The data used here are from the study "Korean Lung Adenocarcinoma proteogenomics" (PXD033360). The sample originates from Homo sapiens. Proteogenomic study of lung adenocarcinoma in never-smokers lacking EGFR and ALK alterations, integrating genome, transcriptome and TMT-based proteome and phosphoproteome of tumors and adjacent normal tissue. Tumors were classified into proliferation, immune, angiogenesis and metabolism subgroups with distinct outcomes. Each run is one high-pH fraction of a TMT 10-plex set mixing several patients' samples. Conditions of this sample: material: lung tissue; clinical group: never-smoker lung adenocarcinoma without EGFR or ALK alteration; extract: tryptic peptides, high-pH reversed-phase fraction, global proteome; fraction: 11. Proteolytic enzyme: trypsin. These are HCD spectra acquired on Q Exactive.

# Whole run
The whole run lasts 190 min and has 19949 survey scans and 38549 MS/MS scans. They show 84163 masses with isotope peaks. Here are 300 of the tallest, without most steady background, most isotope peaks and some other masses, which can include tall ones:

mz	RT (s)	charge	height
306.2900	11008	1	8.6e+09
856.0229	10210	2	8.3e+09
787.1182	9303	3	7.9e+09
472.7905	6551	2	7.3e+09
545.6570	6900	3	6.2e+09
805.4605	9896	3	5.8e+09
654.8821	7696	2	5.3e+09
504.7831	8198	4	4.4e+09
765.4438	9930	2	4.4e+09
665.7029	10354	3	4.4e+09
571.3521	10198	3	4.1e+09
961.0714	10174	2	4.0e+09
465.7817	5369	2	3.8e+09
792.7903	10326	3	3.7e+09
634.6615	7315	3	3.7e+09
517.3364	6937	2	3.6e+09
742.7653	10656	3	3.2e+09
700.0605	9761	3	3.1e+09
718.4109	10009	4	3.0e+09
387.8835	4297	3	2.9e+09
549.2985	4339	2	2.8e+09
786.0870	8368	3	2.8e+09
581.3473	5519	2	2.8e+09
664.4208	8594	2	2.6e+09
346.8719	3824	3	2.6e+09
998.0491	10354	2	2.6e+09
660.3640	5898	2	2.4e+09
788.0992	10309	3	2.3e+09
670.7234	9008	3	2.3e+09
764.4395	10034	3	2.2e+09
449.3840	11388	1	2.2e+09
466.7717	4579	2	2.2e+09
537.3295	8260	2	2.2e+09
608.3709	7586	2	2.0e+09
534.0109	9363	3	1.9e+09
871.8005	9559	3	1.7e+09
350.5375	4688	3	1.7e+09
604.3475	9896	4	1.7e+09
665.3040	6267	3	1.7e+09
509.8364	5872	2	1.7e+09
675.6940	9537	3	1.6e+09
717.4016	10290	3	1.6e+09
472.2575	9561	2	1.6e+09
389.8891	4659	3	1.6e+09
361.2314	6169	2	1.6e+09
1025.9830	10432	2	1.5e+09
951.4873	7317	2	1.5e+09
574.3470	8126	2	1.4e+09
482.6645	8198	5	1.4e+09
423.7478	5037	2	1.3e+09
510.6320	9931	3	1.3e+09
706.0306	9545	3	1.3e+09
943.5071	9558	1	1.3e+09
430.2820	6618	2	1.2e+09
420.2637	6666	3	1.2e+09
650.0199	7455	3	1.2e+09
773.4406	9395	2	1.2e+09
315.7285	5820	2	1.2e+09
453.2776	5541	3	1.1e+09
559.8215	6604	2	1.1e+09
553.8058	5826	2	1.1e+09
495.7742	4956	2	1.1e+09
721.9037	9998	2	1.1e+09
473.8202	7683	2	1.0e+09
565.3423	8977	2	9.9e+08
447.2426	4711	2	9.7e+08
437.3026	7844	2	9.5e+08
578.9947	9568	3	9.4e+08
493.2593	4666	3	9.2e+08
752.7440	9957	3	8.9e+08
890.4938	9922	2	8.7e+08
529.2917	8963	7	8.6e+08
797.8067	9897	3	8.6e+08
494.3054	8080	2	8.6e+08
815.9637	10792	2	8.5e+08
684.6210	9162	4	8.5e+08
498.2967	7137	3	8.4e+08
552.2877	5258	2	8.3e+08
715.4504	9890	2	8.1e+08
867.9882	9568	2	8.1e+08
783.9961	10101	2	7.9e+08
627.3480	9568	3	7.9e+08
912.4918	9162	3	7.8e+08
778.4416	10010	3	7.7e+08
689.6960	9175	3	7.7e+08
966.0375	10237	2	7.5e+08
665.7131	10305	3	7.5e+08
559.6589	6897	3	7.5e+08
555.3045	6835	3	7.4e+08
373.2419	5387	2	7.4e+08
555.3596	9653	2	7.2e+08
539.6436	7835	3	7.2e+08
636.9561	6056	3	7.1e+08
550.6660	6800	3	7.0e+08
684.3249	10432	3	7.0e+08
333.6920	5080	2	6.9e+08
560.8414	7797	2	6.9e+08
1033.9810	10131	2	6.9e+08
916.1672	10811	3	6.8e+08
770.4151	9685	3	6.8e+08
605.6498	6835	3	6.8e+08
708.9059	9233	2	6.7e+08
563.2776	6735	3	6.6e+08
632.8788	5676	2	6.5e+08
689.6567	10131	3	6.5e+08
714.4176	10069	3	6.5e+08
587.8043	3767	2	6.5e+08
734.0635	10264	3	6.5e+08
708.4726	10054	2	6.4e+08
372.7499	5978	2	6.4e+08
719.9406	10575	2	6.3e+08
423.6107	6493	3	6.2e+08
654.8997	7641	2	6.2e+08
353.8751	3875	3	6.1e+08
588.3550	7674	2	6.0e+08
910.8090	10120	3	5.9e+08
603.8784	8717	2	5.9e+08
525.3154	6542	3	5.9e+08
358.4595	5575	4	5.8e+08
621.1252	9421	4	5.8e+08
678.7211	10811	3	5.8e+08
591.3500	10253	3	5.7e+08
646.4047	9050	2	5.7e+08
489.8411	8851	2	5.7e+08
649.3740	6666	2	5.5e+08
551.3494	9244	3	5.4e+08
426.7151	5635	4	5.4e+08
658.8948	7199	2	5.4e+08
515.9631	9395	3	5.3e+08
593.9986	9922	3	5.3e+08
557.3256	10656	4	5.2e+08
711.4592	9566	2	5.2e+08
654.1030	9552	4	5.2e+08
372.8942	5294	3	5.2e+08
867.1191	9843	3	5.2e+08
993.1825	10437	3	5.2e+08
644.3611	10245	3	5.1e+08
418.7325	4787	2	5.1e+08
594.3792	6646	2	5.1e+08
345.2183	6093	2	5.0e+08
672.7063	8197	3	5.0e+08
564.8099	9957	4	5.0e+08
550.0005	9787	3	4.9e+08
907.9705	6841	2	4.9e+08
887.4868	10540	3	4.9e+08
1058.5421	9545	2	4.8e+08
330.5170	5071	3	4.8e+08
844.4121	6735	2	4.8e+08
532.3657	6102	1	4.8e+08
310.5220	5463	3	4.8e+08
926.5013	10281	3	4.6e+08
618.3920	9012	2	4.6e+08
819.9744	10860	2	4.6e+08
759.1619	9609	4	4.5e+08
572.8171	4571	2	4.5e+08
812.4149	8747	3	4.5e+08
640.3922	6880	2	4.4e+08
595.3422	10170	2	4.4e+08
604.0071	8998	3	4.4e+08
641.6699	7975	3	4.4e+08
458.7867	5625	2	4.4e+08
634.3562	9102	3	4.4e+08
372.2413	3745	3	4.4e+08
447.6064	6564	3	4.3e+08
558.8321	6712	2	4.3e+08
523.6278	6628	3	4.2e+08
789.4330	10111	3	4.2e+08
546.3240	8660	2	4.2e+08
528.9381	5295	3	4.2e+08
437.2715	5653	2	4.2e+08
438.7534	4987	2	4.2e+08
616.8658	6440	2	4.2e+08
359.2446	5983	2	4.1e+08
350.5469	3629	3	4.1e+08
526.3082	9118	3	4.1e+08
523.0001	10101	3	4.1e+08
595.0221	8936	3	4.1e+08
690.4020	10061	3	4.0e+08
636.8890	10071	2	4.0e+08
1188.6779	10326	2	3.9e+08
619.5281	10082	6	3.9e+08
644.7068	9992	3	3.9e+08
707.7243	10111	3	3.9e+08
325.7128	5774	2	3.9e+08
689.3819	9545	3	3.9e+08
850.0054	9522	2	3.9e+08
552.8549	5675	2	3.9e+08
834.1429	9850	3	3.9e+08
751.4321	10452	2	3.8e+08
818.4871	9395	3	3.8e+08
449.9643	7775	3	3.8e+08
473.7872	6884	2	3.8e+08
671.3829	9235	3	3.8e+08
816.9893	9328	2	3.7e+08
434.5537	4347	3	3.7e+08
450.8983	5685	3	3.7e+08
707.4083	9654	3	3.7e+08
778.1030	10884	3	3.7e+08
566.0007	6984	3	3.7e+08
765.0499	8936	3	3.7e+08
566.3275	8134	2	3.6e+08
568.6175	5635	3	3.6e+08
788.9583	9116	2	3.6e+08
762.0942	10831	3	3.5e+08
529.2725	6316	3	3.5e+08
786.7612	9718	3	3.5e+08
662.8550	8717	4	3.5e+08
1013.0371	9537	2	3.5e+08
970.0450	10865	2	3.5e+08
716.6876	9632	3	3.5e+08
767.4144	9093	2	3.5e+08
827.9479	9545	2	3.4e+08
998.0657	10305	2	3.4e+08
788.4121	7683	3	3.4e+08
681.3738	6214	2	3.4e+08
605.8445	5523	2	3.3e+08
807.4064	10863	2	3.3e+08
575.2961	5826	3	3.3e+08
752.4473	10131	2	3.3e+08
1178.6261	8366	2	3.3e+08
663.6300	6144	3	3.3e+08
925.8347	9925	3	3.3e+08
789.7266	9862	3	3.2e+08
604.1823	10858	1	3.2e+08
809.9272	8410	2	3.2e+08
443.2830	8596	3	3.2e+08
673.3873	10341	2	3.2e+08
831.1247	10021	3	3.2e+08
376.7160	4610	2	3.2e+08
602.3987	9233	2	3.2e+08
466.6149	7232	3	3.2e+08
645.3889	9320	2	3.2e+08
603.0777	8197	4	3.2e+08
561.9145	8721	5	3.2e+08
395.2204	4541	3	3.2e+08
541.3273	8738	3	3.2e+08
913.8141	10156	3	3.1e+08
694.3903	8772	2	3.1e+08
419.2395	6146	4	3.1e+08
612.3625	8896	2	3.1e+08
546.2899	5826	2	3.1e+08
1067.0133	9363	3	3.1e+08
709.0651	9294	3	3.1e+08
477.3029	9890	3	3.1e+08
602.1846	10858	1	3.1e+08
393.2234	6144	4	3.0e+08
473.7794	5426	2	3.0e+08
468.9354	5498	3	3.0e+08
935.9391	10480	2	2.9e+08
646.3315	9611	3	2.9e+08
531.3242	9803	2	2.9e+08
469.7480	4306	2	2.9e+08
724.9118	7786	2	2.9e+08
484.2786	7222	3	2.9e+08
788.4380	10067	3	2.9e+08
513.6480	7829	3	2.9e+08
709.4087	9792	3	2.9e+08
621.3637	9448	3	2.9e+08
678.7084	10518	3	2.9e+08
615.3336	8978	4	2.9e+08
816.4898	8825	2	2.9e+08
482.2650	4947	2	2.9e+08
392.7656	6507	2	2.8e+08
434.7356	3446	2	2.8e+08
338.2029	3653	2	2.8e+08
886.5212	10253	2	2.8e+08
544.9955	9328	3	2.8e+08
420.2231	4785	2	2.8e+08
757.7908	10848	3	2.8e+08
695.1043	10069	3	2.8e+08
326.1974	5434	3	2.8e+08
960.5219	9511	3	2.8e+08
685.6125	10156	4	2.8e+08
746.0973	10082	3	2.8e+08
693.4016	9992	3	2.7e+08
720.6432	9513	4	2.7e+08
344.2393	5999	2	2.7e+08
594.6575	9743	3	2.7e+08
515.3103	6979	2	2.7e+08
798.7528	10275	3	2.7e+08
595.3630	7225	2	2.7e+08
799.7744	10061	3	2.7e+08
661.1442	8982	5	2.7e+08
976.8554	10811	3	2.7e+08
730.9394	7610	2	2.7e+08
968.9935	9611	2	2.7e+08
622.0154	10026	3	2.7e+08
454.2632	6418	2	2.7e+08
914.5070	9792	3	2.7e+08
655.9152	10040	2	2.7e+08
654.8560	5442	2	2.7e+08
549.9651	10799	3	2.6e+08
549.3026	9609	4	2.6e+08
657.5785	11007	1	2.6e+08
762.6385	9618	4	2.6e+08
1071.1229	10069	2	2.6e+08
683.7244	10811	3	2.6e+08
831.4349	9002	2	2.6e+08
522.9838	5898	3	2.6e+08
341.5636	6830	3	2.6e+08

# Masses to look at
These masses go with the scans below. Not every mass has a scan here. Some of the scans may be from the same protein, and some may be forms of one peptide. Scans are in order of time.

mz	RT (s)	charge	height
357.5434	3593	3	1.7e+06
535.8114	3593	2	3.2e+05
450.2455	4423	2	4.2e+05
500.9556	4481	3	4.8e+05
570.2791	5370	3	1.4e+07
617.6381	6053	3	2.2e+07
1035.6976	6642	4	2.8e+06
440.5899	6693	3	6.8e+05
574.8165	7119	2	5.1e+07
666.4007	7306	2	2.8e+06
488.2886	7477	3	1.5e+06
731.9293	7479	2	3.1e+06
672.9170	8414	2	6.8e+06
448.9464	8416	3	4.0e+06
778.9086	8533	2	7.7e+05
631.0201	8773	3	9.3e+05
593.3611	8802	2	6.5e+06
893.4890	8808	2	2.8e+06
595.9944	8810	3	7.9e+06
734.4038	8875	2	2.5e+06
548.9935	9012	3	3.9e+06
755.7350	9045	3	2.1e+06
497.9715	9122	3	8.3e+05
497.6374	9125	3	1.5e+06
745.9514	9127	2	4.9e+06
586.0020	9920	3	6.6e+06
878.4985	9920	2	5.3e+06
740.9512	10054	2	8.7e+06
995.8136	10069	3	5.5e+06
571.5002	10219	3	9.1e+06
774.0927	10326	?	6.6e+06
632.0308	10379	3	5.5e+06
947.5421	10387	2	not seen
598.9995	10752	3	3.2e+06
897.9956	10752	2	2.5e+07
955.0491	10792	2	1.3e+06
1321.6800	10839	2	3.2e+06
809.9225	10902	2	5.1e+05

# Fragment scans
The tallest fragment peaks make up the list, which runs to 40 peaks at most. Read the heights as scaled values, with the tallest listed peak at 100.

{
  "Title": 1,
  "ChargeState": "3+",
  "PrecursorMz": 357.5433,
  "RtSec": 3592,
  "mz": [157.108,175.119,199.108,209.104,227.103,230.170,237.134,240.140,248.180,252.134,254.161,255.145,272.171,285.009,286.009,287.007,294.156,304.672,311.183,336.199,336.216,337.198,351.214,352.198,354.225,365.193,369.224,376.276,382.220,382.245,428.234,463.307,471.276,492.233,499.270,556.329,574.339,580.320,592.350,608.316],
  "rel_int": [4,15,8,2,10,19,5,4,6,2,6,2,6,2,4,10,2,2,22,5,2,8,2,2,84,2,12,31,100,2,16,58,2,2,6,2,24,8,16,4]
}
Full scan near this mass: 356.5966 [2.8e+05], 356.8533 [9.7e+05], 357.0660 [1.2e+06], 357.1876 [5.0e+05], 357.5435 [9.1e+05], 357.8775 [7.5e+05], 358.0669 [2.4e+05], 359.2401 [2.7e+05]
Interpreted peaks: 376.276 (y1), 463.307 (y2), 592.350 (y3), 254.161 (b2), 311.183 (b3), 382.220 (b4), 240.140 (b5++), 608.316 (b6), 574.339 (y3-H2O), 336.199 (y4-H2O++), 237.134 (b2-NH3), 294.156 (b3-NH3), 365.193 (b4-NH3), 354.225 (a4), 580.320 (a6), 199.108 (int PE-CO), 227.103 (int PE), 230.170 (tag ion)
Putative peptide: RPGAPESK[TMT6plex]
ID confidence: 99%

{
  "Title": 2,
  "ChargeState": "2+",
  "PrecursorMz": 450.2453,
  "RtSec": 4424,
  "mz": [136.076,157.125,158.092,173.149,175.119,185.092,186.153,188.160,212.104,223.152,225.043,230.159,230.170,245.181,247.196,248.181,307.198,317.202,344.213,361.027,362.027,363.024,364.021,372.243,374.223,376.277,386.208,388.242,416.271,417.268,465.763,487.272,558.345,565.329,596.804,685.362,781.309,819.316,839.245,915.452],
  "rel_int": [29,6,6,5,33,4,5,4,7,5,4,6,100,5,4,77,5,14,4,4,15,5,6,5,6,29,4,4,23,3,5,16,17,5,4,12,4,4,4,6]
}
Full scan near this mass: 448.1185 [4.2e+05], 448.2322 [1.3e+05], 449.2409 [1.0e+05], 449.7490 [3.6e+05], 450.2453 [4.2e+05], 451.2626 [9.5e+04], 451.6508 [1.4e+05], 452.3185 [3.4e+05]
Interpreted peaks: no ion series assigned
Putative peptide: unknown

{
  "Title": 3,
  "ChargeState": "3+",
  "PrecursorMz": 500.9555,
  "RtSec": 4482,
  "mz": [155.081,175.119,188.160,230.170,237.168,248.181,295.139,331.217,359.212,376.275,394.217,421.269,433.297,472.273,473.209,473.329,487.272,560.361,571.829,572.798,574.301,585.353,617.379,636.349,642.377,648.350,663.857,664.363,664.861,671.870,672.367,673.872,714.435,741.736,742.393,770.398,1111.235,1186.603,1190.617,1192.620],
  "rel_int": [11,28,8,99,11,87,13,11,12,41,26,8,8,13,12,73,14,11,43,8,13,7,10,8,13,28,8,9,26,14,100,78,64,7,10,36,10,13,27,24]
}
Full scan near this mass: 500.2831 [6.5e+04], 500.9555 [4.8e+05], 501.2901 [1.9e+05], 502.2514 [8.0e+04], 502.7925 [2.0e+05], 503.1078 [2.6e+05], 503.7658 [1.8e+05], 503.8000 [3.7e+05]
Interpreted peaks: 376.275 (y1), 473.329 (y2), 237.168 (y2++), 560.361 (y3), 617.379 (y4), 714.435 (y5), 571.829 (y10++), 359.212 (b1), 487.272 (b3), 574.301 (b4), 394.217 (b6++), 770.398 (b6-NH3), 331.217 (a1), 230.170 (tag ion)
Putative peptide: [TMT6plex]-EGASGRPGSPK[TMT6plex]
ID confidence: 99%

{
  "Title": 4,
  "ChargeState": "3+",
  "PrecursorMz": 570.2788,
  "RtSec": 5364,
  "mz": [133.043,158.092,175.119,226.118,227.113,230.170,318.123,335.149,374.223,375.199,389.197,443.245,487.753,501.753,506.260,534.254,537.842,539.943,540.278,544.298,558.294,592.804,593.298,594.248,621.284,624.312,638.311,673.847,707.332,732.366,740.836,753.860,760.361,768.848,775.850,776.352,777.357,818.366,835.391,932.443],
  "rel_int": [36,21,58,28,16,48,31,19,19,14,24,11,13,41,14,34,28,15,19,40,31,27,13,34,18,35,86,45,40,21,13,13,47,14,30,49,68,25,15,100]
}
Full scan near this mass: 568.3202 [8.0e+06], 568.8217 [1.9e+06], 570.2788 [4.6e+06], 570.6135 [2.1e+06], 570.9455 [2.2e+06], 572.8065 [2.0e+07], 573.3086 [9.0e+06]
Interpreted peaks: 175.119 (y1), 335.149 (y2), 594.248 (y4), 707.332 (y5), 835.391 (y6), 932.443 (y7), 374.223 (b2), 534.254 (b3), 621.284 (b4), 389.197 (b5++), 501.753 (b7++), 558.294 (b8++), 638.311 (b9++), 158.092 (y1-NH3), 318.123 (y2-NH3), 818.366 (y6-NH3), 760.361 (b5-NH3), 506.260 (a3), 226.118 (int PQ), 133.043 (imm C(cam)), 230.170 (tag ion)
Putative peptide: [TMT6plex]-GSC[Carbamidomethyl]SRPQLC[Carbamidomethyl]VC[Carbamidomethyl]R
ID confidence: 99%

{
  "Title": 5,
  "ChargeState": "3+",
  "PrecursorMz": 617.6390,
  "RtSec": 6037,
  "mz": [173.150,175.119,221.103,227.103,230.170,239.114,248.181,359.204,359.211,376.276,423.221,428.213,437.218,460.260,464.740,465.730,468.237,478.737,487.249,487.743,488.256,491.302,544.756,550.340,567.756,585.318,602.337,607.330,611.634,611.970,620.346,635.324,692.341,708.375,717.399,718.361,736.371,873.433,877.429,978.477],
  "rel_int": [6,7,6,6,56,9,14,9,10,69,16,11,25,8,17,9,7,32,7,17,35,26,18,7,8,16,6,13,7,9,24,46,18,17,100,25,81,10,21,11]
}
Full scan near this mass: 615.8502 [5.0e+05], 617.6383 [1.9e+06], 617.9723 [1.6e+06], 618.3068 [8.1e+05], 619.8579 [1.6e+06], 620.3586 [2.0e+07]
Interpreted peaks: 376.276 (y1), 491.302 (y2), 620.346 (y3), 717.399 (y4), 359.204 (y4++), 877.429 (y5), 978.477 (y6), 359.211 (b1), 488.256 (b2), 635.324 (b3), 736.371 (b4), 873.433 (b5), 437.218 (b5++), 487.743 (b6++), 567.756 (b7++), 602.337 (y3-H2O), 718.361 (b4-H2O), 428.213 (b5-H2O++), 478.737 (b6-H2O++), 460.260 (a2), 607.330 (a3), 708.375 (a4), 611.634 (precursor-H2O+++), 221.103 (int TH-H2O), 227.103 (int PE), 239.114 (int TH), 230.170 (tag ion), 611.970 (precursor-H2O+++ isotope)
Putative peptide: [TMT6plex]-EEFTHTC[Carbamidomethyl]PEDK[TMT6plex]
ID confidence: 99%

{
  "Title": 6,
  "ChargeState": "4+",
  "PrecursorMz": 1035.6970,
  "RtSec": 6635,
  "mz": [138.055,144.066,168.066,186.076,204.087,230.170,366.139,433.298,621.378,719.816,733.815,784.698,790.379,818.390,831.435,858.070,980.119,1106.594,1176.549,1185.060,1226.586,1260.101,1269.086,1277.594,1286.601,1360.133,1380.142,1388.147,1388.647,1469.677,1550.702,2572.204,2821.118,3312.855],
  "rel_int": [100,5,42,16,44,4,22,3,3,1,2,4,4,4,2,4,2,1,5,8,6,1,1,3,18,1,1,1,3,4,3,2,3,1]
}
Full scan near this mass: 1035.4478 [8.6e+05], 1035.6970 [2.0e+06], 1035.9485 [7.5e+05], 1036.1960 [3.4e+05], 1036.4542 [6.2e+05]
Interpreted peaks: 433.298 (y2), 621.378 (y4), 831.435 (b5), 733.815 (b9++), 138.055 (ox HexNAc fragment), 144.066 (ox HexNAc fragment), 168.066 (ox HexNAc-2H2O), 186.076 (ox HexNAc-H2O), 204.087 (ox HexNAc), 366.139 (ox HexHexNAc), 790.379 (Y0+++), 858.070 (Y1+++), 1185.060 (Y0++), 1286.601 (Y1++), 1388.147 (Y2++), 2572.204 (Y1), 230.170 (tag ion), 1388.647 (Y2++ isotope)
Putative peptide: [TMT6plex]-C[Carbamidomethyl]IGRDEC[Carbamidomethyl]WC[Carbamidomethyl]PANSTGK[TMT6plex], glycosylated (about 1769 Da of glycan, composition uncertain), taking the precursor as the M+2 isotope peak
ID confidence: 90%

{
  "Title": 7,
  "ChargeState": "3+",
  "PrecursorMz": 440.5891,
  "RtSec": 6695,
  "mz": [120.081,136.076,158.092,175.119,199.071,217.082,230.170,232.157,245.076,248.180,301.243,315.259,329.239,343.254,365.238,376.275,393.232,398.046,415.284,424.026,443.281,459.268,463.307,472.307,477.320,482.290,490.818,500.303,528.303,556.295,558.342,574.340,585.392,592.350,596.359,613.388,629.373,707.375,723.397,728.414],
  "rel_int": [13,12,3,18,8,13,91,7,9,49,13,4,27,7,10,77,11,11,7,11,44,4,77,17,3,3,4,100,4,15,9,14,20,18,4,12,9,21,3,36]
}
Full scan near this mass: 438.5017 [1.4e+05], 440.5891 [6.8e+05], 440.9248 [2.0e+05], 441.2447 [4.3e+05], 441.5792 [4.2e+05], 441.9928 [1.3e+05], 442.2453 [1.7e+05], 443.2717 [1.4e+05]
Interpreted peaks: 376.275 (y1), 463.307 (y2), 232.157 (y2++), 592.350 (y3), 707.375 (y4), 329.239 (b1), 443.281 (b2), 500.303 (b3), 613.388 (b4), 728.414 (b5), 574.340 (y3-H2O), 482.290 (b3-H2O), 596.359 (b4-NH3), 301.243 (a1), 415.284 (a2), 472.307 (a3), 585.392 (a4), 199.071 (int ES-H2O), 217.082 (int ES), 245.076 (int DE), 230.170 (tag ion)
Putative peptide: [TMT6plex]-VNGLDESK[TMT6plex]
ID confidence: 99%

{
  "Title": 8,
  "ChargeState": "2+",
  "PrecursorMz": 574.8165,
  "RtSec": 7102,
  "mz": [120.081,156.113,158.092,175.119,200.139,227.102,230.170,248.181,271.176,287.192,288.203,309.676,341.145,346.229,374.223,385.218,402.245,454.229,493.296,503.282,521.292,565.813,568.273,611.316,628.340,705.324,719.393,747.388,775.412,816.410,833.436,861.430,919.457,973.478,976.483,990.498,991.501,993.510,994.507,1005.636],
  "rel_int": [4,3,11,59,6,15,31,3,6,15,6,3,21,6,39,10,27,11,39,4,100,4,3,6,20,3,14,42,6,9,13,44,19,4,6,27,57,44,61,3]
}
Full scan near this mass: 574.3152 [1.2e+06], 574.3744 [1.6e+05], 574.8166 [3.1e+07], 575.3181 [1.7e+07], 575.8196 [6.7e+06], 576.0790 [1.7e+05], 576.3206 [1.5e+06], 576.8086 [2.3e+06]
Interpreted peaks: 175.119 (y1), 288.203 (y2), 402.245 (y3), 628.340 (y5), 775.412 (y6), 287.192 (b1), 374.223 (b2), 521.292 (b3), 747.388 (b5), 861.430 (b6), 158.092 (y1-NH3), 271.176 (y2-NH3), 385.218 (y3-NH3), 611.316 (y5-NH3), 503.282 (b3-H2O), 346.229 (a2), 493.296 (a3), 719.393 (a5), 833.436 (a6), 565.813 (precursor-H2O++), 227.102 (int PE), 341.145 (int PEN), 454.229 (int PENL), 120.081 (imm F), 230.170 (tag ion)
Putative peptide: [TMT6plex]-GSFPENLR
ID confidence: 99%

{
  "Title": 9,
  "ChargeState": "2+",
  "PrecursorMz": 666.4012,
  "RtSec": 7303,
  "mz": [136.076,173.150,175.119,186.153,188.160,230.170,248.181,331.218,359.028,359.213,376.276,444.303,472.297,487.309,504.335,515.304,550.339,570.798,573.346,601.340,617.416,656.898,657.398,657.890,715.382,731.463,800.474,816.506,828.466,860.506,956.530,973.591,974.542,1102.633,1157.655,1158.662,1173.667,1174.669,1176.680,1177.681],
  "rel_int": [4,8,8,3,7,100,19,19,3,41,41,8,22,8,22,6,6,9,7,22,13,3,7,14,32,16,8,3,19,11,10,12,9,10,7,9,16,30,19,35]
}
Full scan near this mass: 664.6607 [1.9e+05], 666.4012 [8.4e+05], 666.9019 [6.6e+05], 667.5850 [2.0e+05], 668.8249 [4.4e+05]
Interpreted peaks: 376.276 (y1), 504.335 (y2), 617.416 (y3), 731.463 (y4), 860.506 (y5), 973.591 (y6), 359.213 (b1), 472.297 (b2), 601.340 (b3), 715.382 (b4), 828.466 (b5), 956.530 (b6), 487.309 (y2-NH3), 331.218 (a1), 444.303 (a2), 573.346 (a3), 800.474 (a5), 657.398 (precursor-H2O++), 657.890 (precursor-NH3++), 230.170 (tag ion)
Putative peptide: [TMT6plex]-ELENLQK[TMT6plex]
ID confidence: 99%

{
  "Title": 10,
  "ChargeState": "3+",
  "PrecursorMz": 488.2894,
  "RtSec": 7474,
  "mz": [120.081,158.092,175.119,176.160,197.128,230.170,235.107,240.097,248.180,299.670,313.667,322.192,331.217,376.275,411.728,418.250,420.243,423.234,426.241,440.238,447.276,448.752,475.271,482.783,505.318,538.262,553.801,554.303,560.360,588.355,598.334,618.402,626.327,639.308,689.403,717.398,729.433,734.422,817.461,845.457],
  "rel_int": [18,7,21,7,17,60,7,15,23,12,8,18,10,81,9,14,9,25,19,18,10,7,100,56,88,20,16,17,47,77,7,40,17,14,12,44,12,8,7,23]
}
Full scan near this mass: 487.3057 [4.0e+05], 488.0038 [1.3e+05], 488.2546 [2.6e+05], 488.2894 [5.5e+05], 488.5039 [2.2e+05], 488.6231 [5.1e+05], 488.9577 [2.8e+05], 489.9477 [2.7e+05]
Interpreted peaks: 376.275 (y1), 505.318 (y2), 618.402 (y3), 331.217 (b1), 418.250 (b2), 475.271 (b3), 588.355 (b4), 717.398 (b5), 845.457 (b6), 729.433 (y4-NH3), 447.276 (a3), 560.360 (a4), 689.403 (a5), 817.461 (a6), 230.170 (tag ion)
Putative peptide: [TMT6plex]-TSGIEQLEK[TMT6plex]
ID confidence: 99%

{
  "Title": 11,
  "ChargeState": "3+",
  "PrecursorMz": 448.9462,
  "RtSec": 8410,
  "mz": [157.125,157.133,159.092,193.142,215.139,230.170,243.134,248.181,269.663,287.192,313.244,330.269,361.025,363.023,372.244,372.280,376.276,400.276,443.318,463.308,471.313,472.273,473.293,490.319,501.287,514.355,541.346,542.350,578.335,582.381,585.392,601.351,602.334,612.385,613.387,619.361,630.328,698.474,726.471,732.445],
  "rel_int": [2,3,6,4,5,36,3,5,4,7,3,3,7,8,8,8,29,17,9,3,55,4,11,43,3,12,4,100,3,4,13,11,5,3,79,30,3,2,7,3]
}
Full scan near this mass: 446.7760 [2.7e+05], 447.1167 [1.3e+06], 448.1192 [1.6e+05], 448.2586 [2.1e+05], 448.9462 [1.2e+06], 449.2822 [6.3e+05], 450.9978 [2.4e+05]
Interpreted peaks: 376.276 (y1), 490.319 (y2), 619.361 (y3), 732.445 (y4), 287.192 (b1), 400.276 (b2), 471.313 (b3), 542.350 (b4), 613.387 (b5), 726.471 (b6), 473.293 (y2-NH3), 601.351 (y3-H2O), 602.334 (y3-NH3), 372.280 (a2), 443.318 (a3), 514.355 (a4), 585.392 (a5), 698.474 (a6), 215.139 (int LE-CO), 243.134 (int LE), 230.170 (tag ion)
Putative peptide: [TMT6plex]-GLAAALENK[TMT6plex]
ID confidence: 99%

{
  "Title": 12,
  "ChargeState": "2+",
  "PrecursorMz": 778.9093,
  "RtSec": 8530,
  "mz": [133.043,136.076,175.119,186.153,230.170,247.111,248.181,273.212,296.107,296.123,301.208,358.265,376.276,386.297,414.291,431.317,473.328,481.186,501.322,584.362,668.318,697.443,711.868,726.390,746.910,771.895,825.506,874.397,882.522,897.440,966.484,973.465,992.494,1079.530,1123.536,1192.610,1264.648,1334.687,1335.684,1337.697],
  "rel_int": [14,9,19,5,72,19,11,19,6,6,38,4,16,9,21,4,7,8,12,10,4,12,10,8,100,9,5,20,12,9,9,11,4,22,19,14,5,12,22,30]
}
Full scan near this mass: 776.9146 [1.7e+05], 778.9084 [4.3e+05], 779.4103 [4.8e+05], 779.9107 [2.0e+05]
Interpreted peaks: 175.119 (y1), 668.318 (y5), 301.208 (b1), 414.291 (b2), 501.322 (b3), 481.186 (y3-NH3), 992.494 (y8-CH4SO), 1079.530 (y9-CH4SO), 1192.610 (y10-CH4SO), 584.362 (b4-CH4SO), 697.443 (b5-CH4SO), 825.506 (b6-CH4SO), 882.522 (b7-CH4SO), 273.212 (a1), 386.297 (a2), 473.328 (a3), 746.910 (precursor-CH4SO++), 133.043 (imm C(cam)), 136.076 (imm Y), 230.170 (tag ion)
Putative peptide: [TMT6plex]-AISM[Oxidation]LQGLC[Carbamidomethyl]YR
ID confidence: 99%

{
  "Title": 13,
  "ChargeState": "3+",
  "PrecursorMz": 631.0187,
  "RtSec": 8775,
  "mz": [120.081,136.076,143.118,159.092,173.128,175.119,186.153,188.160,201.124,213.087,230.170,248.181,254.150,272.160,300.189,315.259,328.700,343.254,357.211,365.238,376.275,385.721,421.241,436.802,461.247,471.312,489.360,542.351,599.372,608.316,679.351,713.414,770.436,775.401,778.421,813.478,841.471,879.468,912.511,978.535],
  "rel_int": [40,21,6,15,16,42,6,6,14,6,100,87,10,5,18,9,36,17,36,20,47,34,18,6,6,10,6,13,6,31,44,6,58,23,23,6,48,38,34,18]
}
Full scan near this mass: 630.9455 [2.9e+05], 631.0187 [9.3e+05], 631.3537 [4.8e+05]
Interpreted peaks: 175.119 (y1), 461.247 (y4), 608.316 (y5), 679.351 (y6), 778.421 (y7), 879.468 (y8), 978.535 (y9), 343.254 (b1), 471.312 (b3), 542.351 (b4), 599.372 (b5), 713.414 (b7), 770.436 (b8), 841.471 (b9), 912.511 (b10), 315.259 (a1), 813.478 (a9), 173.128 (int VT-CO), 201.124 (int VT), 254.150 (int AVT-H2O), 272.160 (int AVT), 120.081 (imm F), 230.170 (tag ion)
Putative peptide: [TMT6plex]-LAGAGGGGAAVTVAFTNAR picked at isotope +1
ID confidence: 99%

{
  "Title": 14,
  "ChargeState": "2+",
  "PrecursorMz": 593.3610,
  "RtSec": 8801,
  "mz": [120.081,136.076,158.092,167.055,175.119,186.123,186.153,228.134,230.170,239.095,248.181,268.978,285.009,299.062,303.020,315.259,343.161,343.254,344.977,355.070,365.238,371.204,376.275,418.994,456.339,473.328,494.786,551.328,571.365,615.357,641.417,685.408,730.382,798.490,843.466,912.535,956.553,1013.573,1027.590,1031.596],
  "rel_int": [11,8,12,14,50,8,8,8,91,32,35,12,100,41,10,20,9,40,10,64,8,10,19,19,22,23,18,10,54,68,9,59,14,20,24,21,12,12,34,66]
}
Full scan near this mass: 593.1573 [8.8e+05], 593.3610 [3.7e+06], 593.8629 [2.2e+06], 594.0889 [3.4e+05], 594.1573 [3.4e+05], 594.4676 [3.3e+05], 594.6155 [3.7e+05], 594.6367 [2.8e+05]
Interpreted peaks: 175.119 (y1), 615.357 (y5), 730.382 (y6), 843.466 (y7), 343.254 (b1), 456.339 (b2), 571.365 (b3), 685.408 (b4), 798.490 (b5), 912.535 (b6), 158.092 (y1-NH3), 371.204 (y3-NH3), 315.259 (a1), 343.161 (int LDN), 230.170 (tag ion)
Putative peptide: [TMT6plex]-LLDNLNVR
ID confidence: 99%

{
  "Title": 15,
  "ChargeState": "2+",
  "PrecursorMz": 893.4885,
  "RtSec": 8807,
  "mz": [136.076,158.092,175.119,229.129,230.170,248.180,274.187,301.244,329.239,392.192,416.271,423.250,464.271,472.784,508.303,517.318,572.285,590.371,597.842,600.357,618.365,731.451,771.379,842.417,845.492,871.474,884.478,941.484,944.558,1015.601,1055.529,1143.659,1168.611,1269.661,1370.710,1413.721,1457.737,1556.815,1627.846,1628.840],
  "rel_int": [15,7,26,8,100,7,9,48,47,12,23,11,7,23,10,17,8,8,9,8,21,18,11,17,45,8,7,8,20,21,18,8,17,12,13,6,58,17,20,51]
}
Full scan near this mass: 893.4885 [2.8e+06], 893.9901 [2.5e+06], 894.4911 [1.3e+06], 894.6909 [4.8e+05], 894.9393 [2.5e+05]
Interpreted peaks: 175.119 (y1), 572.285 (y4), 771.379 (y6), 842.417 (y7), 941.484 (y8), 1055.529 (y9), 1168.611 (y10), 1269.661 (y11), 1370.710 (y12), 1457.737 (y13), 329.239 (b1), 416.271 (b2), 517.318 (b3), 618.365 (b4), 731.451 (b5), 845.492 (b6), 944.558 (b7), 1015.601 (b8), 1143.659 (b9), 158.092 (y1-NH3), 229.129 (y2-NH3), 392.192 (y3-NH3), 600.357 (b4-H2O), 301.244 (a1), 590.371 (a4), 884.478 (precursor-H2O++), 136.076 (imm Y), 230.170 (tag ion)
Putative peptide: [TMT6plex]-VSTTLNVAQAYYAR
ID confidence: 99%

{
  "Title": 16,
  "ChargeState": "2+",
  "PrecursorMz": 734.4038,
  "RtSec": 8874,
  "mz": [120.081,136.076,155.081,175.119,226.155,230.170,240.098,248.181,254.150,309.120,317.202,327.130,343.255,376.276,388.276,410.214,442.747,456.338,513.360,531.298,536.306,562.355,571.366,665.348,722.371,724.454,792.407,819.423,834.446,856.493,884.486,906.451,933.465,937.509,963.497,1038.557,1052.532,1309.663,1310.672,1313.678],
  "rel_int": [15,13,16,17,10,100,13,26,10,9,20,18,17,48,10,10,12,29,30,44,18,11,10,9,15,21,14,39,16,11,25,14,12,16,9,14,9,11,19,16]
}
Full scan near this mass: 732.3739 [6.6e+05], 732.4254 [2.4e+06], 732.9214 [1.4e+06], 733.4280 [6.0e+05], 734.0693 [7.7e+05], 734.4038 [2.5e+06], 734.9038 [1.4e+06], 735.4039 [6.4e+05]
Interpreted peaks: 376.276 (y1), 562.355 (y2), 937.509 (y5), 1052.532 (y6), 317.202 (b1), 531.298 (b3), 792.407 (b5), 906.451 (b6), 388.276 (a2), 120.081 (imm F), 230.170 (tag ion)
Putative peptide: [TMT6plex]-SVDFNNWK[TMT6plex]
ID confidence: 99%

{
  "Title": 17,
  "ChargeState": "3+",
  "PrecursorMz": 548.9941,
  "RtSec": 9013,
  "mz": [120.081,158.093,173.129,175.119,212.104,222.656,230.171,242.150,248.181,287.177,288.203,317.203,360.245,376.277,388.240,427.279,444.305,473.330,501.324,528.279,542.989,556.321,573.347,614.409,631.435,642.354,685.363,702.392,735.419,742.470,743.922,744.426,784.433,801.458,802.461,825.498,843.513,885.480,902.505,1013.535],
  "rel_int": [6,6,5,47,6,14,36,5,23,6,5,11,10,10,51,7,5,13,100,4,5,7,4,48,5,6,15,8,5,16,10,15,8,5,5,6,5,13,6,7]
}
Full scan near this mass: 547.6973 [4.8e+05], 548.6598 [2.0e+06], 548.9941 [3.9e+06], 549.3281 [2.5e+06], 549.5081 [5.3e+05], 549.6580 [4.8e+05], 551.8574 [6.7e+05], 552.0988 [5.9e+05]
Interpreted peaks: 175.119 (y1), 444.305 (y3), 222.656 (y3++), 573.347 (y4), 287.177 (y4++), 702.392 (y5), 801.458 (y6), 902.505 (y7), 317.203 (b1), 388.240 (b2), 501.324 (b3), 614.409 (b4), 742.470 (b5), 843.513 (b6), 158.093 (y1-NH3), 427.279 (y3-NH3), 556.321 (y4-NH3), 685.363 (y5-NH3), 784.433 (y6-NH3), 885.480 (y7-NH3), 1013.535 (y8-NH3), 825.498 (b6-H2O), 360.245 (a2), 473.330 (a3), 542.989 (precursor-NH3+++), 242.150 (int LQ), 528.279 (int EELR), 230.171 (tag ion), 802.461 (y6 isotope)
Putative peptide: [TMT6plex]-SALLQTVEELRR picked at isotope +1
ID confidence: 99%

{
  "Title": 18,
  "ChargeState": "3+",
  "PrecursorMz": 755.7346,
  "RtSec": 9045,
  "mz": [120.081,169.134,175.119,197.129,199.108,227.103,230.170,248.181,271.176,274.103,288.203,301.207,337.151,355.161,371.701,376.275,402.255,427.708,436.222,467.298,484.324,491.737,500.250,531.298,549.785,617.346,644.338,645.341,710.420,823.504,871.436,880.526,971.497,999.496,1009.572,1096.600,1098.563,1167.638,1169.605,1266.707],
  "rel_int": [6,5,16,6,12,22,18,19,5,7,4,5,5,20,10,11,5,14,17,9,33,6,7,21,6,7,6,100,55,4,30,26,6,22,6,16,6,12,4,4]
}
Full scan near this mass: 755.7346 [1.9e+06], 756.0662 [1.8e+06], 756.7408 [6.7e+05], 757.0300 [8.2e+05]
Interpreted peaks: 175.119 (y1), 288.203 (y2), 484.324 (y4), 710.420 (y6), 823.504 (y7), 880.526 (y8), 1009.572 (y9), 1096.600 (y10), 1167.638 (y11), 1266.707 (y12), 301.207 (b1), 402.255 (b2), 531.298 (b3), 645.341 (b4), 871.436 (b6), 999.496 (b7), 1098.563 (b8), 1169.605 (b9), 271.176 (y2-NH3), 467.298 (y4-NH3), 617.346 (a4), 971.497 (a7), 169.134 (int PV-CO), 197.129 (int PV), 199.108 (int PE-CO), 227.103 (int PE), 274.103 (int SEG), 337.151 (int PEQ-H2O), 355.161 (int PEQ), 230.170 (tag ion)
Putative peptide: [TMT6plex]-ATENPEQVASEGLPEPVLR
ID confidence: 99%

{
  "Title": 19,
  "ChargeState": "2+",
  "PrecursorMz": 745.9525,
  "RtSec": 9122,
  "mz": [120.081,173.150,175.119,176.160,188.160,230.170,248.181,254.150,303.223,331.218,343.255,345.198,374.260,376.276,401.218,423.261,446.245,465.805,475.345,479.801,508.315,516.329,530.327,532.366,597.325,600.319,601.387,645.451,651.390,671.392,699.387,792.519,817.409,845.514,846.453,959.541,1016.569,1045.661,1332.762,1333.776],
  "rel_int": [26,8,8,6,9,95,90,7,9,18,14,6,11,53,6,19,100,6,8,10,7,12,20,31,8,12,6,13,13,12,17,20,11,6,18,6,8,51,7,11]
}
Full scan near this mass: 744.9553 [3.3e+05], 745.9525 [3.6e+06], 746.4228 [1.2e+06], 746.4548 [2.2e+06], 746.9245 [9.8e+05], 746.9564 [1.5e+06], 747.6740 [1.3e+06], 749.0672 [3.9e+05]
Interpreted peaks: 376.276 (y1), 475.345 (y2), 532.366 (y3), 645.451 (y4), 792.519 (y5), 1045.661 (y8), 331.218 (b1), 446.245 (b2), 600.319 (b4), 699.387 (b5), 846.453 (b6), 959.541 (b7), 1016.569 (b8), 303.223 (a1), 671.392 (a5), 254.150 (int PGV), 401.218 (int PGVF), 120.081 (imm F), 230.170 (tag ion)
Putative peptide: [TMT6plex]-TDPGVFIGVK[TMT6plex]
ID confidence: 99%

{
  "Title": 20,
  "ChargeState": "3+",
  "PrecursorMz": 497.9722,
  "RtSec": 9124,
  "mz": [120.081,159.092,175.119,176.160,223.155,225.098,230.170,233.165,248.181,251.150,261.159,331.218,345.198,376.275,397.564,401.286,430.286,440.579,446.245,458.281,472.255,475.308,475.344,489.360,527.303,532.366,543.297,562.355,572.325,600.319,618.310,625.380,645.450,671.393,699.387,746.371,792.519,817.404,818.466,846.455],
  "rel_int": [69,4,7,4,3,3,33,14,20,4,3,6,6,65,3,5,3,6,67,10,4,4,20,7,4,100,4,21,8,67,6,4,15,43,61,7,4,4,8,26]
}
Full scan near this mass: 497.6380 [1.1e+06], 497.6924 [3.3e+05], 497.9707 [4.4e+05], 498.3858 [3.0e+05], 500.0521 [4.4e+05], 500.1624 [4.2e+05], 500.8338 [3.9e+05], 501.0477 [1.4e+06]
Interpreted peaks: 376.275 (y1), 475.344 (y2), 532.366 (y3), 645.450 (y4), 792.519 (y5), 331.218 (b1), 446.245 (b2), 543.297 (b3), 600.319 (b4), 699.387 (b5), 846.455 (b6), 572.325 (a4), 671.393 (a5), 818.466 (a6), 233.165 (int FI-CO), 261.159 (int FI), 120.081 (imm F), 230.170 (tag ion)
Putative peptide: [TMT6plex]-TDPGVFIGVK[TMT6plex] picked at isotope +1
ID confidence: 99%

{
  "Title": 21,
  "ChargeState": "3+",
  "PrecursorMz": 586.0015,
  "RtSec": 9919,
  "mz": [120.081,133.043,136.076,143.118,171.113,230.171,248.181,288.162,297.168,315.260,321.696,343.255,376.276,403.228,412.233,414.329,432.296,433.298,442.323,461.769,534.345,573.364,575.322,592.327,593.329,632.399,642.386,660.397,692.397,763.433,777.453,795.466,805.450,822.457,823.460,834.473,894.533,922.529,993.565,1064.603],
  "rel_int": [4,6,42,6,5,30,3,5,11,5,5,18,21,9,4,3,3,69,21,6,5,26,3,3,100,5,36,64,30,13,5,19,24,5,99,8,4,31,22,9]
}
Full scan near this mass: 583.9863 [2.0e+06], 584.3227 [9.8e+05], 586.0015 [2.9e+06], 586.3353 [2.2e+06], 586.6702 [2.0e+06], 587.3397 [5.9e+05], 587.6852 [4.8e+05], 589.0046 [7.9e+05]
Interpreted peaks: 376.276 (y1), 433.298 (y2), 593.329 (y3), 297.168 (y3++), 692.397 (y4), 763.433 (y5), 834.473 (y6), 592.327 (y9++), 343.255 (b1), 442.323 (b2), 573.364 (b3), 660.397 (b4), 823.460 (b5), 922.529 (b6), 993.565 (b7), 1064.603 (b8), 575.322 (y3-H2O), 642.386 (b4-H2O), 805.450 (b5-H2O), 315.260 (a1), 414.329 (a2), 632.399 (a4), 795.466 (a5), 894.533 (a6), 143.118 (int VA-CO), 171.113 (int VA), 133.043 (imm C(cam)), 136.076 (imm Y), 230.171 (tag ion)
Putative peptide: [TMT6plex]-LVMSYVAAVC[Carbamidomethyl]GK[TMT6plex]
ID confidence: 99%

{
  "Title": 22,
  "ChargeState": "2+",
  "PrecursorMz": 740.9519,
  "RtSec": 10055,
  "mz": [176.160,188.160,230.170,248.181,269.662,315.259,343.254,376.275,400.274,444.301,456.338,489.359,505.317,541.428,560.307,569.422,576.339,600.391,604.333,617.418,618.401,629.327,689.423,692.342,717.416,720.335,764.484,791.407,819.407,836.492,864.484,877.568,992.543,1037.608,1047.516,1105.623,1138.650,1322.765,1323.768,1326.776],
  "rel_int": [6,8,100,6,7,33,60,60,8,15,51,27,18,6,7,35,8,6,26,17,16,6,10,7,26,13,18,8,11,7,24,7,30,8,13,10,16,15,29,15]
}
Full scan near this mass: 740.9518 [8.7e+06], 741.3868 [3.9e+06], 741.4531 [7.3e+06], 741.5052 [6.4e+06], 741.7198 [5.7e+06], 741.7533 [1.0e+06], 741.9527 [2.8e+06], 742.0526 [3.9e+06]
Interpreted peaks: 376.275 (y1), 489.359 (y2), 617.418 (y3), 764.484 (y4), 877.568 (y5), 1037.608 (y6), 1138.650 (y7), 343.254 (b1), 444.301 (b2), 604.333 (b3), 717.416 (b4), 864.484 (b5), 992.543 (b6), 1105.623 (b7), 600.391 (y3-NH3), 315.259 (a1), 576.339 (a3), 689.423 (a4), 836.492 (a5), 230.170 (tag ion)
Putative peptide: [TMT6plex]-LTC[Carbamidomethyl]LFQIK[TMT6plex]
ID confidence: 99%

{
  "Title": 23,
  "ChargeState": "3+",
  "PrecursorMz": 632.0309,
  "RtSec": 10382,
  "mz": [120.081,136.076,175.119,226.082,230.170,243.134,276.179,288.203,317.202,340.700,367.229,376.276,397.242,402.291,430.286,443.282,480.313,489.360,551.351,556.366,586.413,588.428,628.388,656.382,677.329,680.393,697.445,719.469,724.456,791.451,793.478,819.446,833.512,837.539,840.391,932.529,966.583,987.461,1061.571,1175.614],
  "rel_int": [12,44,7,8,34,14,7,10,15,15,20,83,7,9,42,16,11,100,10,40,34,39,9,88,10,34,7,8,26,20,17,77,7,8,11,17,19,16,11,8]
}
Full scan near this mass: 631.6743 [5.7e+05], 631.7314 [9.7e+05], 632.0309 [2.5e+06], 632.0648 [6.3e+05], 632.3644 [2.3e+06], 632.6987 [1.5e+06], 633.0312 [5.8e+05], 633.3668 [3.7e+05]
Interpreted peaks: 376.276 (y1), 489.360 (y2), 588.428 (y3), 719.469 (y4), 833.512 (y5), 317.202 (b1), 430.286 (b2), 656.382 (b4), 819.446 (b5), 932.529 (b6), 1061.571 (b7), 1175.614 (b8), 402.291 (a2), 628.388 (a4), 791.451 (a5), 243.134 (int LE), 136.076 (imm Y), 230.170 (tag ion)
Putative peptide: [TMT6plex]-SLPEYLENMVIK[TMT6plex]
ID confidence: 99%
Another precursor seems to contribute: [TMT6plex]-HIAELIFYMEELR/3 at m/z 631.68, with 175.119 (y1), 288.203 (y2), 480.313 (b2), 551.351 (b3), 677.329 (y5), 680.393 (b4), 793.478 (b5), 840.391 (y6), 987.461 (y7)

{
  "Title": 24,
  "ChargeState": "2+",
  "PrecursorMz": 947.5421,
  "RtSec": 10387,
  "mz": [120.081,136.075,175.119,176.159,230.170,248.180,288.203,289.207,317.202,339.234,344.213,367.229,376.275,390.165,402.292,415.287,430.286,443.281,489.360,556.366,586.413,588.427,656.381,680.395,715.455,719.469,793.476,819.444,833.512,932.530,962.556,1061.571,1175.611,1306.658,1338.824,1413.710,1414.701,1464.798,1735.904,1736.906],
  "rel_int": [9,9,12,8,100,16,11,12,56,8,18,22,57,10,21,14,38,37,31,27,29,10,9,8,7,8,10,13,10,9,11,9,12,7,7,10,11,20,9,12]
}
Same neutral mass as scan 23, in a different charge state and at about the same time. Shared peaks include scan 23's b6, b7, b8, y1, y2, y3, y4 and y5.
Interpreted peaks: 376.275 (y1), 489.360 (y2), 588.427 (y3), 719.469 (y4), 833.512 (y5), 962.556 (y6), 1464.798 (y10), 317.202 (b1), 430.286 (b2), 656.381 (b4), 819.444 (b5), 932.530 (b6), 1061.571 (b7), 1175.611 (b8), 1306.658 (b9), 289.207 (a1), 402.292 (a2), 390.165 (int PEY), 136.075 (imm Y), 230.170 (tag ion)
Putative peptide: [TMT6plex]-SLPEYLENMVIK[TMT6plex]
ID confidence: 99%

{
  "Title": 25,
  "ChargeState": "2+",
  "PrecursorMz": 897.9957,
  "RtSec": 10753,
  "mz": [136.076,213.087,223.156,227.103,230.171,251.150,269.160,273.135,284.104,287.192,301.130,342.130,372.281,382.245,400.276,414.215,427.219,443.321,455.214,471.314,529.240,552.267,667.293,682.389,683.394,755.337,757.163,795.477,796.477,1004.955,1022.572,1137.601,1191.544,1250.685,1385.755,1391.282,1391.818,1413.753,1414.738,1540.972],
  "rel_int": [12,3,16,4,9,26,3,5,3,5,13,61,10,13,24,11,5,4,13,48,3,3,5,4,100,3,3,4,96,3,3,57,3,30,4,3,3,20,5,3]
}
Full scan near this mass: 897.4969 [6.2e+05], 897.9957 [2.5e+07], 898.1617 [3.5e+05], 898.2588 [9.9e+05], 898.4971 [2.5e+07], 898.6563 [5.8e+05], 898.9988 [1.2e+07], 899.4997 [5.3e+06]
Interpreted peaks: 382.245 (y3), 287.192 (b1), 400.276 (b2), 471.314 (b3), 683.394 (b5), 796.477 (b6), 1022.572 (b8), 1137.601 (b9), 1250.685 (b10), 1413.753 (b11), 372.281 (a2), 443.321 (a3), 1385.755 (a11), 213.087 (int PD), 223.156 (int HL-CO), 227.103 (int PE), 251.150 (int HL), 273.135 (int YH-CO), 301.130 (int YH), 342.130 (int PED), 414.215 (int LYH), 455.214 (int DLPE), 529.240 (int DLYH), 552.267 (int PDLPE), 667.293 (int PDLPED), 755.337 (int PEDLYH), 136.076 (imm Y), 230.171 (tag ion)
Putative peptide: [TMT6plex]-GLAPDLPEDLYHLI
ID confidence: 98%

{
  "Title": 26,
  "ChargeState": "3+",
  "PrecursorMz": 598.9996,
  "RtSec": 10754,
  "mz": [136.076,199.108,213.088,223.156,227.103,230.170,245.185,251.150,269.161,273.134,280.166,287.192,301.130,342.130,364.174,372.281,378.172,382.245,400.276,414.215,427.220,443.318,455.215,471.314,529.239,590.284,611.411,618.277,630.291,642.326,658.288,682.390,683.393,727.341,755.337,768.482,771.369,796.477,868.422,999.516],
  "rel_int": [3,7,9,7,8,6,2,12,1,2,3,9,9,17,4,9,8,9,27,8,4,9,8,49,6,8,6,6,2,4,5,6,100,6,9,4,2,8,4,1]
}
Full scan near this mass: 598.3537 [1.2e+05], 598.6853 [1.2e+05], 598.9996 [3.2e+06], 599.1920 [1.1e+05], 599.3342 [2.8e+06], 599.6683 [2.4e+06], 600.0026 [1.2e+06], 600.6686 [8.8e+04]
The same neutral mass as scan 25, at another charge and at about the same time. The peaks in common include scan 25's b1, b2, b3, b5, b6 and y3.
Interpreted peaks: 245.185 (y2), 382.245 (y3), 999.516 (y8), 287.192 (b1), 400.276 (b2), 471.314 (b3), 683.393 (b5), 796.477 (b6), 372.281 (a2), 443.318 (a3), 768.482 (a6), 199.108 (int PE-CO), 213.088 (int PD), 223.156 (int HL-CO), 227.103 (int PE), 251.150 (int HL), 273.134 (int YH-CO), 301.130 (int YH), 342.130 (int PED), 414.215 (int LYH), 455.215 (int DLPE), 529.239 (int DLYH), 618.277 (int PEDLY), 755.337 (int PEDLYH), 136.076 (imm Y), 230.170 (tag ion)
Putative peptide: [TMT6plex]-GLAPDLPEDLYHLI
ID confidence: 99%

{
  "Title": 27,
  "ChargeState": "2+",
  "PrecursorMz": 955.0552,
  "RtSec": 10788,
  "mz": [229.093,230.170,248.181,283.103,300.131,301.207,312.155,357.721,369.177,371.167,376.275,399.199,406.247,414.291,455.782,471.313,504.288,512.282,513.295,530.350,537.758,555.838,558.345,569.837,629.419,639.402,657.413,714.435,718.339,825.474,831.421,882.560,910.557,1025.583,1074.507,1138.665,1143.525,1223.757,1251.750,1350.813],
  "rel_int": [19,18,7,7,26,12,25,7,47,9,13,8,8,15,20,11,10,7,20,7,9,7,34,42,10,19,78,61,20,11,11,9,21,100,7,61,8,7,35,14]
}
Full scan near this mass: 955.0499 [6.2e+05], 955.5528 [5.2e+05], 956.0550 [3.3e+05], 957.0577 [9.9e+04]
Interpreted peaks: 301.207 (b1), 414.291 (b2), 471.313 (b3), 558.345 (b4), 657.413 (b5), 714.435 (b6), 910.557 (b8), 1025.583 (b9), 1138.665 (b10), 1251.750 (b11), 1350.813 (b12), 639.402 (b5-H2O), 530.350 (a4), 629.419 (a5), 882.560 (a8), 1223.757 (a11), 229.093 (int NN), 300.131 (int NNA), 312.155 (int PVD), 369.177 (int GPVD), 371.167 (int NNAA), 399.199 (int VNNA), 230.170 (tag ion)
Putative peptide: [TMT6plex]-ALGSVGPVDLLVNNAAVA
ID confidence: 99%

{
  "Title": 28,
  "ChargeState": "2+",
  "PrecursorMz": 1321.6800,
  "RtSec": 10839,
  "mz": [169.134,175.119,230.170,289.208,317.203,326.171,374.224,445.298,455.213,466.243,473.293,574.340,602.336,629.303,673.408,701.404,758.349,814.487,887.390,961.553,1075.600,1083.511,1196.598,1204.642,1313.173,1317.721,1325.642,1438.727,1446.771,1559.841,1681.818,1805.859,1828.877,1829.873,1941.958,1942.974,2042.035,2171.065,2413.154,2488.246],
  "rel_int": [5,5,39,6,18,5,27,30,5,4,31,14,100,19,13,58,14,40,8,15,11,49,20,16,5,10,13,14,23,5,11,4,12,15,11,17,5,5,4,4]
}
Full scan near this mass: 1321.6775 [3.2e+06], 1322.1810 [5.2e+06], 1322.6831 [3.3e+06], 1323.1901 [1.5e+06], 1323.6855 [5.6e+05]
Interpreted peaks: 175.119 (y1), 466.243 (y4), 629.303 (y5), 758.349 (y6), 887.390 (y7), 1083.511 (y9), 1196.598 (y10), 1325.642 (y11), 1438.727 (y12), 1681.818 (y14), 1828.877 (y15), 1941.958 (y16), 317.203 (b1), 374.224 (b2), 473.293 (b3), 602.336 (b4), 701.404 (b5), 814.487 (b6), 961.553 (b7), 1075.600 (b8), 1204.642 (b9), 1317.721 (b10), 1446.771 (b11), 1559.841 (b12), 289.208 (a1), 445.298 (a3), 574.340 (a4), 673.408 (a5), 1313.173 (precursor-NH3++), 326.171 (int PVE), 455.213 (int PVEE), 230.170 (tag ion), 1829.873 (y15 isotope), 1942.974 (y16 isotope)
Putative peptide: [TMT6plex]-SGVEVLFNELEIPVEEYSFGR
ID confidence: 99%

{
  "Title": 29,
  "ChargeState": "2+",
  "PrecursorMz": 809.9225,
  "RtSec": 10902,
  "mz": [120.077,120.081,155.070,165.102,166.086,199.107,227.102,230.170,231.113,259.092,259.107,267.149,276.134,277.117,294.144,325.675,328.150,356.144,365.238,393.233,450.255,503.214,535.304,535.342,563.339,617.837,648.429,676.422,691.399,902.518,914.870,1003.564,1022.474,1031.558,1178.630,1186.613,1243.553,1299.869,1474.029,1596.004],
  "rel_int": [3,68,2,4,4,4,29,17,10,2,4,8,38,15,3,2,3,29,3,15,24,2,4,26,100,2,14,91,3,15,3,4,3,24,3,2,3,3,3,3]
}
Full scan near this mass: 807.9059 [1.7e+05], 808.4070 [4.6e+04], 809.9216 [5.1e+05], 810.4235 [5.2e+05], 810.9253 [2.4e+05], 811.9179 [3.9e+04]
Interpreted peaks: 166.086 (y1), 294.144 (y2), 393.233 (b1), 450.255 (b2), 563.339 (b3), 676.422 (b4), 902.518 (b6), 1031.558 (b7), 1178.630 (b8), 276.134 (y2-H2O), 277.117 (y2-NH3), 365.238 (a1), 535.342 (a3), 648.429 (a4), 1003.564 (a7), 199.107 (int PE-CO), 227.102 (int PE), 259.092 (int EE), 356.144 (int PEE), 503.214 (int PEEF), 120.081 (imm F), 230.170 (tag ion)
Putative peptide: [TMT6plex]-YGLIPEEFFQF
ID confidence: 99%

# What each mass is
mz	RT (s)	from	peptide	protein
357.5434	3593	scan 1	RPGAPESK[TMT6plex]	CD74
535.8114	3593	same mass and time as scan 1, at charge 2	RPGAPESK[TMT6plex]	CD74
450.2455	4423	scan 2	not assigned	-
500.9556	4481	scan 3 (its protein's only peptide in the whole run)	[TMT6plex]-EGASGRPGSPK[TMT6plex]	TNIP1 (rests on one peptide)
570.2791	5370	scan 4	[TMT6plex]-GSC[Carbamidomethyl]SRPQLC[Carbamidomethyl]VC[Carbamidomethyl]R	LTBP2
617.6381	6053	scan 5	[TMT6plex]-EEFTHTC[Carbamidomethyl]PEDK[TMT6plex]	CLIC2
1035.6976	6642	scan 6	[TMT6plex]-C[Carbamidomethyl]IGRDEC[Carbamidomethyl]WC[Carbamidomethyl]PANSTGK[TMT6plex] plus an N-glycan near 1769 Da; its composition is open, taking the precursor as the M+2 isotope peak	LTBP2
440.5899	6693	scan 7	[TMT6plex]-VNGLDESK[TMT6plex]	MYO1B
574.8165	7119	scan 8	[TMT6plex]-GSFPENLR	CD74
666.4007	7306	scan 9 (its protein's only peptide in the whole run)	[TMT6plex]-ELENLQK[TMT6plex]	LRRC40 (rests on one peptide)
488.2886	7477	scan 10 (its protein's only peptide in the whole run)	[TMT6plex]-TSGIEQLEK[TMT6plex]	SULT1B1 (rests on one peptide)
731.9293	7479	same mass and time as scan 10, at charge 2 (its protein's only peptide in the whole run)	[TMT6plex]-TSGIEQLEK[TMT6plex]	SULT1B1 (rests on one peptide)
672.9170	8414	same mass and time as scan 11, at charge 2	[TMT6plex]-GLAAALENK[TMT6plex]	GGT1
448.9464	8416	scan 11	[TMT6plex]-GLAAALENK[TMT6plex]	GGT1
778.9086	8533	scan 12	[TMT6plex]-AISM[Oxidation]LQGLC[Carbamidomethyl]YR	LTBP2
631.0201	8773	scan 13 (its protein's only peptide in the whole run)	[TMT6plex]-LAGAGGGGAAVTVAFTNAR picked at isotope +1	PEX1 (rests on one peptide)
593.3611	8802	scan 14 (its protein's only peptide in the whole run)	[TMT6plex]-LLDNLNVR	DDOST (rests on one peptide)
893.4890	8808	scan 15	[TMT6plex]-VSTTLNVAQAYYAR	MYO1B
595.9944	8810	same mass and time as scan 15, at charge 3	[TMT6plex]-VSTTLNVAQAYYAR	MYO1B
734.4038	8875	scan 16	[TMT6plex]-SVDFNNWK[TMT6plex]	PTGES3
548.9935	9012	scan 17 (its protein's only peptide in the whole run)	[TMT6plex]-SALLQTVEELRR picked at isotope +1	TBC1D1 (rests on one peptide)
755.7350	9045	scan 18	[TMT6plex]-ATENPEQVASEGLPEPVLR	MRPL4
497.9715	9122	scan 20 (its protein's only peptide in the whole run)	[TMT6plex]-TDPGVFIGVK[TMT6plex] picked at isotope +1	IL33 (rests on one peptide)
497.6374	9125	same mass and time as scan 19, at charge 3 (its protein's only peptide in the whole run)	[TMT6plex]-TDPGVFIGVK[TMT6plex]	IL33 (rests on one peptide)
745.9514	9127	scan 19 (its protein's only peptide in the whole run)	[TMT6plex]-TDPGVFIGVK[TMT6plex]	IL33 (rests on one peptide)
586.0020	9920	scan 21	[TMT6plex]-LVMSYVAAVC[Carbamidomethyl]GK[TMT6plex]	MYO1B (or a close relative)
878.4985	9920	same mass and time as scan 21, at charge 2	[TMT6plex]-LVMSYVAAVC[Carbamidomethyl]GK[TMT6plex]	MYO1B (or a close relative)
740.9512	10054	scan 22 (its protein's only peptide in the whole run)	[TMT6plex]-LTC[Carbamidomethyl]LFQIK[TMT6plex]	UBE3C (rests on one peptide)
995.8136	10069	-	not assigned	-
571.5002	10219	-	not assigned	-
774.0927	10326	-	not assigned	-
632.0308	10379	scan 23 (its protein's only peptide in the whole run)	[TMT6plex]-SLPEYLENMVIK[TMT6plex]	THOC1 (rests on one peptide)
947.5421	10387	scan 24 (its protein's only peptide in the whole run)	[TMT6plex]-SLPEYLENMVIK[TMT6plex]	THOC1 (rests on one peptide)
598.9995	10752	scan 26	[TMT6plex]-GLAPDLPEDLYHLI	RPS13
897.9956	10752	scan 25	[TMT6plex]-GLAPDLPEDLYHLI	RPS13
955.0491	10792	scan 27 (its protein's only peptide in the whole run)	[TMT6plex]-ALGSVGPVDLLVNNAAVA	DCXR (rests on one peptide)
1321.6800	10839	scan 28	[TMT6plex]-SGVEVLFNELEIPVEEYSFGR	MYO1B
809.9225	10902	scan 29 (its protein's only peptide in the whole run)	[TMT6plex]-YGLIPEEFFQF	ATP5PB (rests on one peptide)

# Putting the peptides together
- Scans 1 and 8: 2 peptides of HLA class II histocompatibility antigen gamma chain (CD74, P04233). These scans cover residues 36-43 and 160-167 of its 296 residues.
- Scans 4, 6 and 12: 3 peptides of Latent-transforming growth factor beta-binding protein 2 (LTBP2, Q14767). These scans cover residues 199-210, 410-425 and 666-676 of its 1821 residues.
- Scans 7, 15, 21 and 28: 4 peptides of Unconventional myosin-Ib (MYO1B, O43795). These scans cover residues 120-131, 292-299, 336-349 and 662-682 of its 1136 residues. 1 of the peptides could also come from a close relative.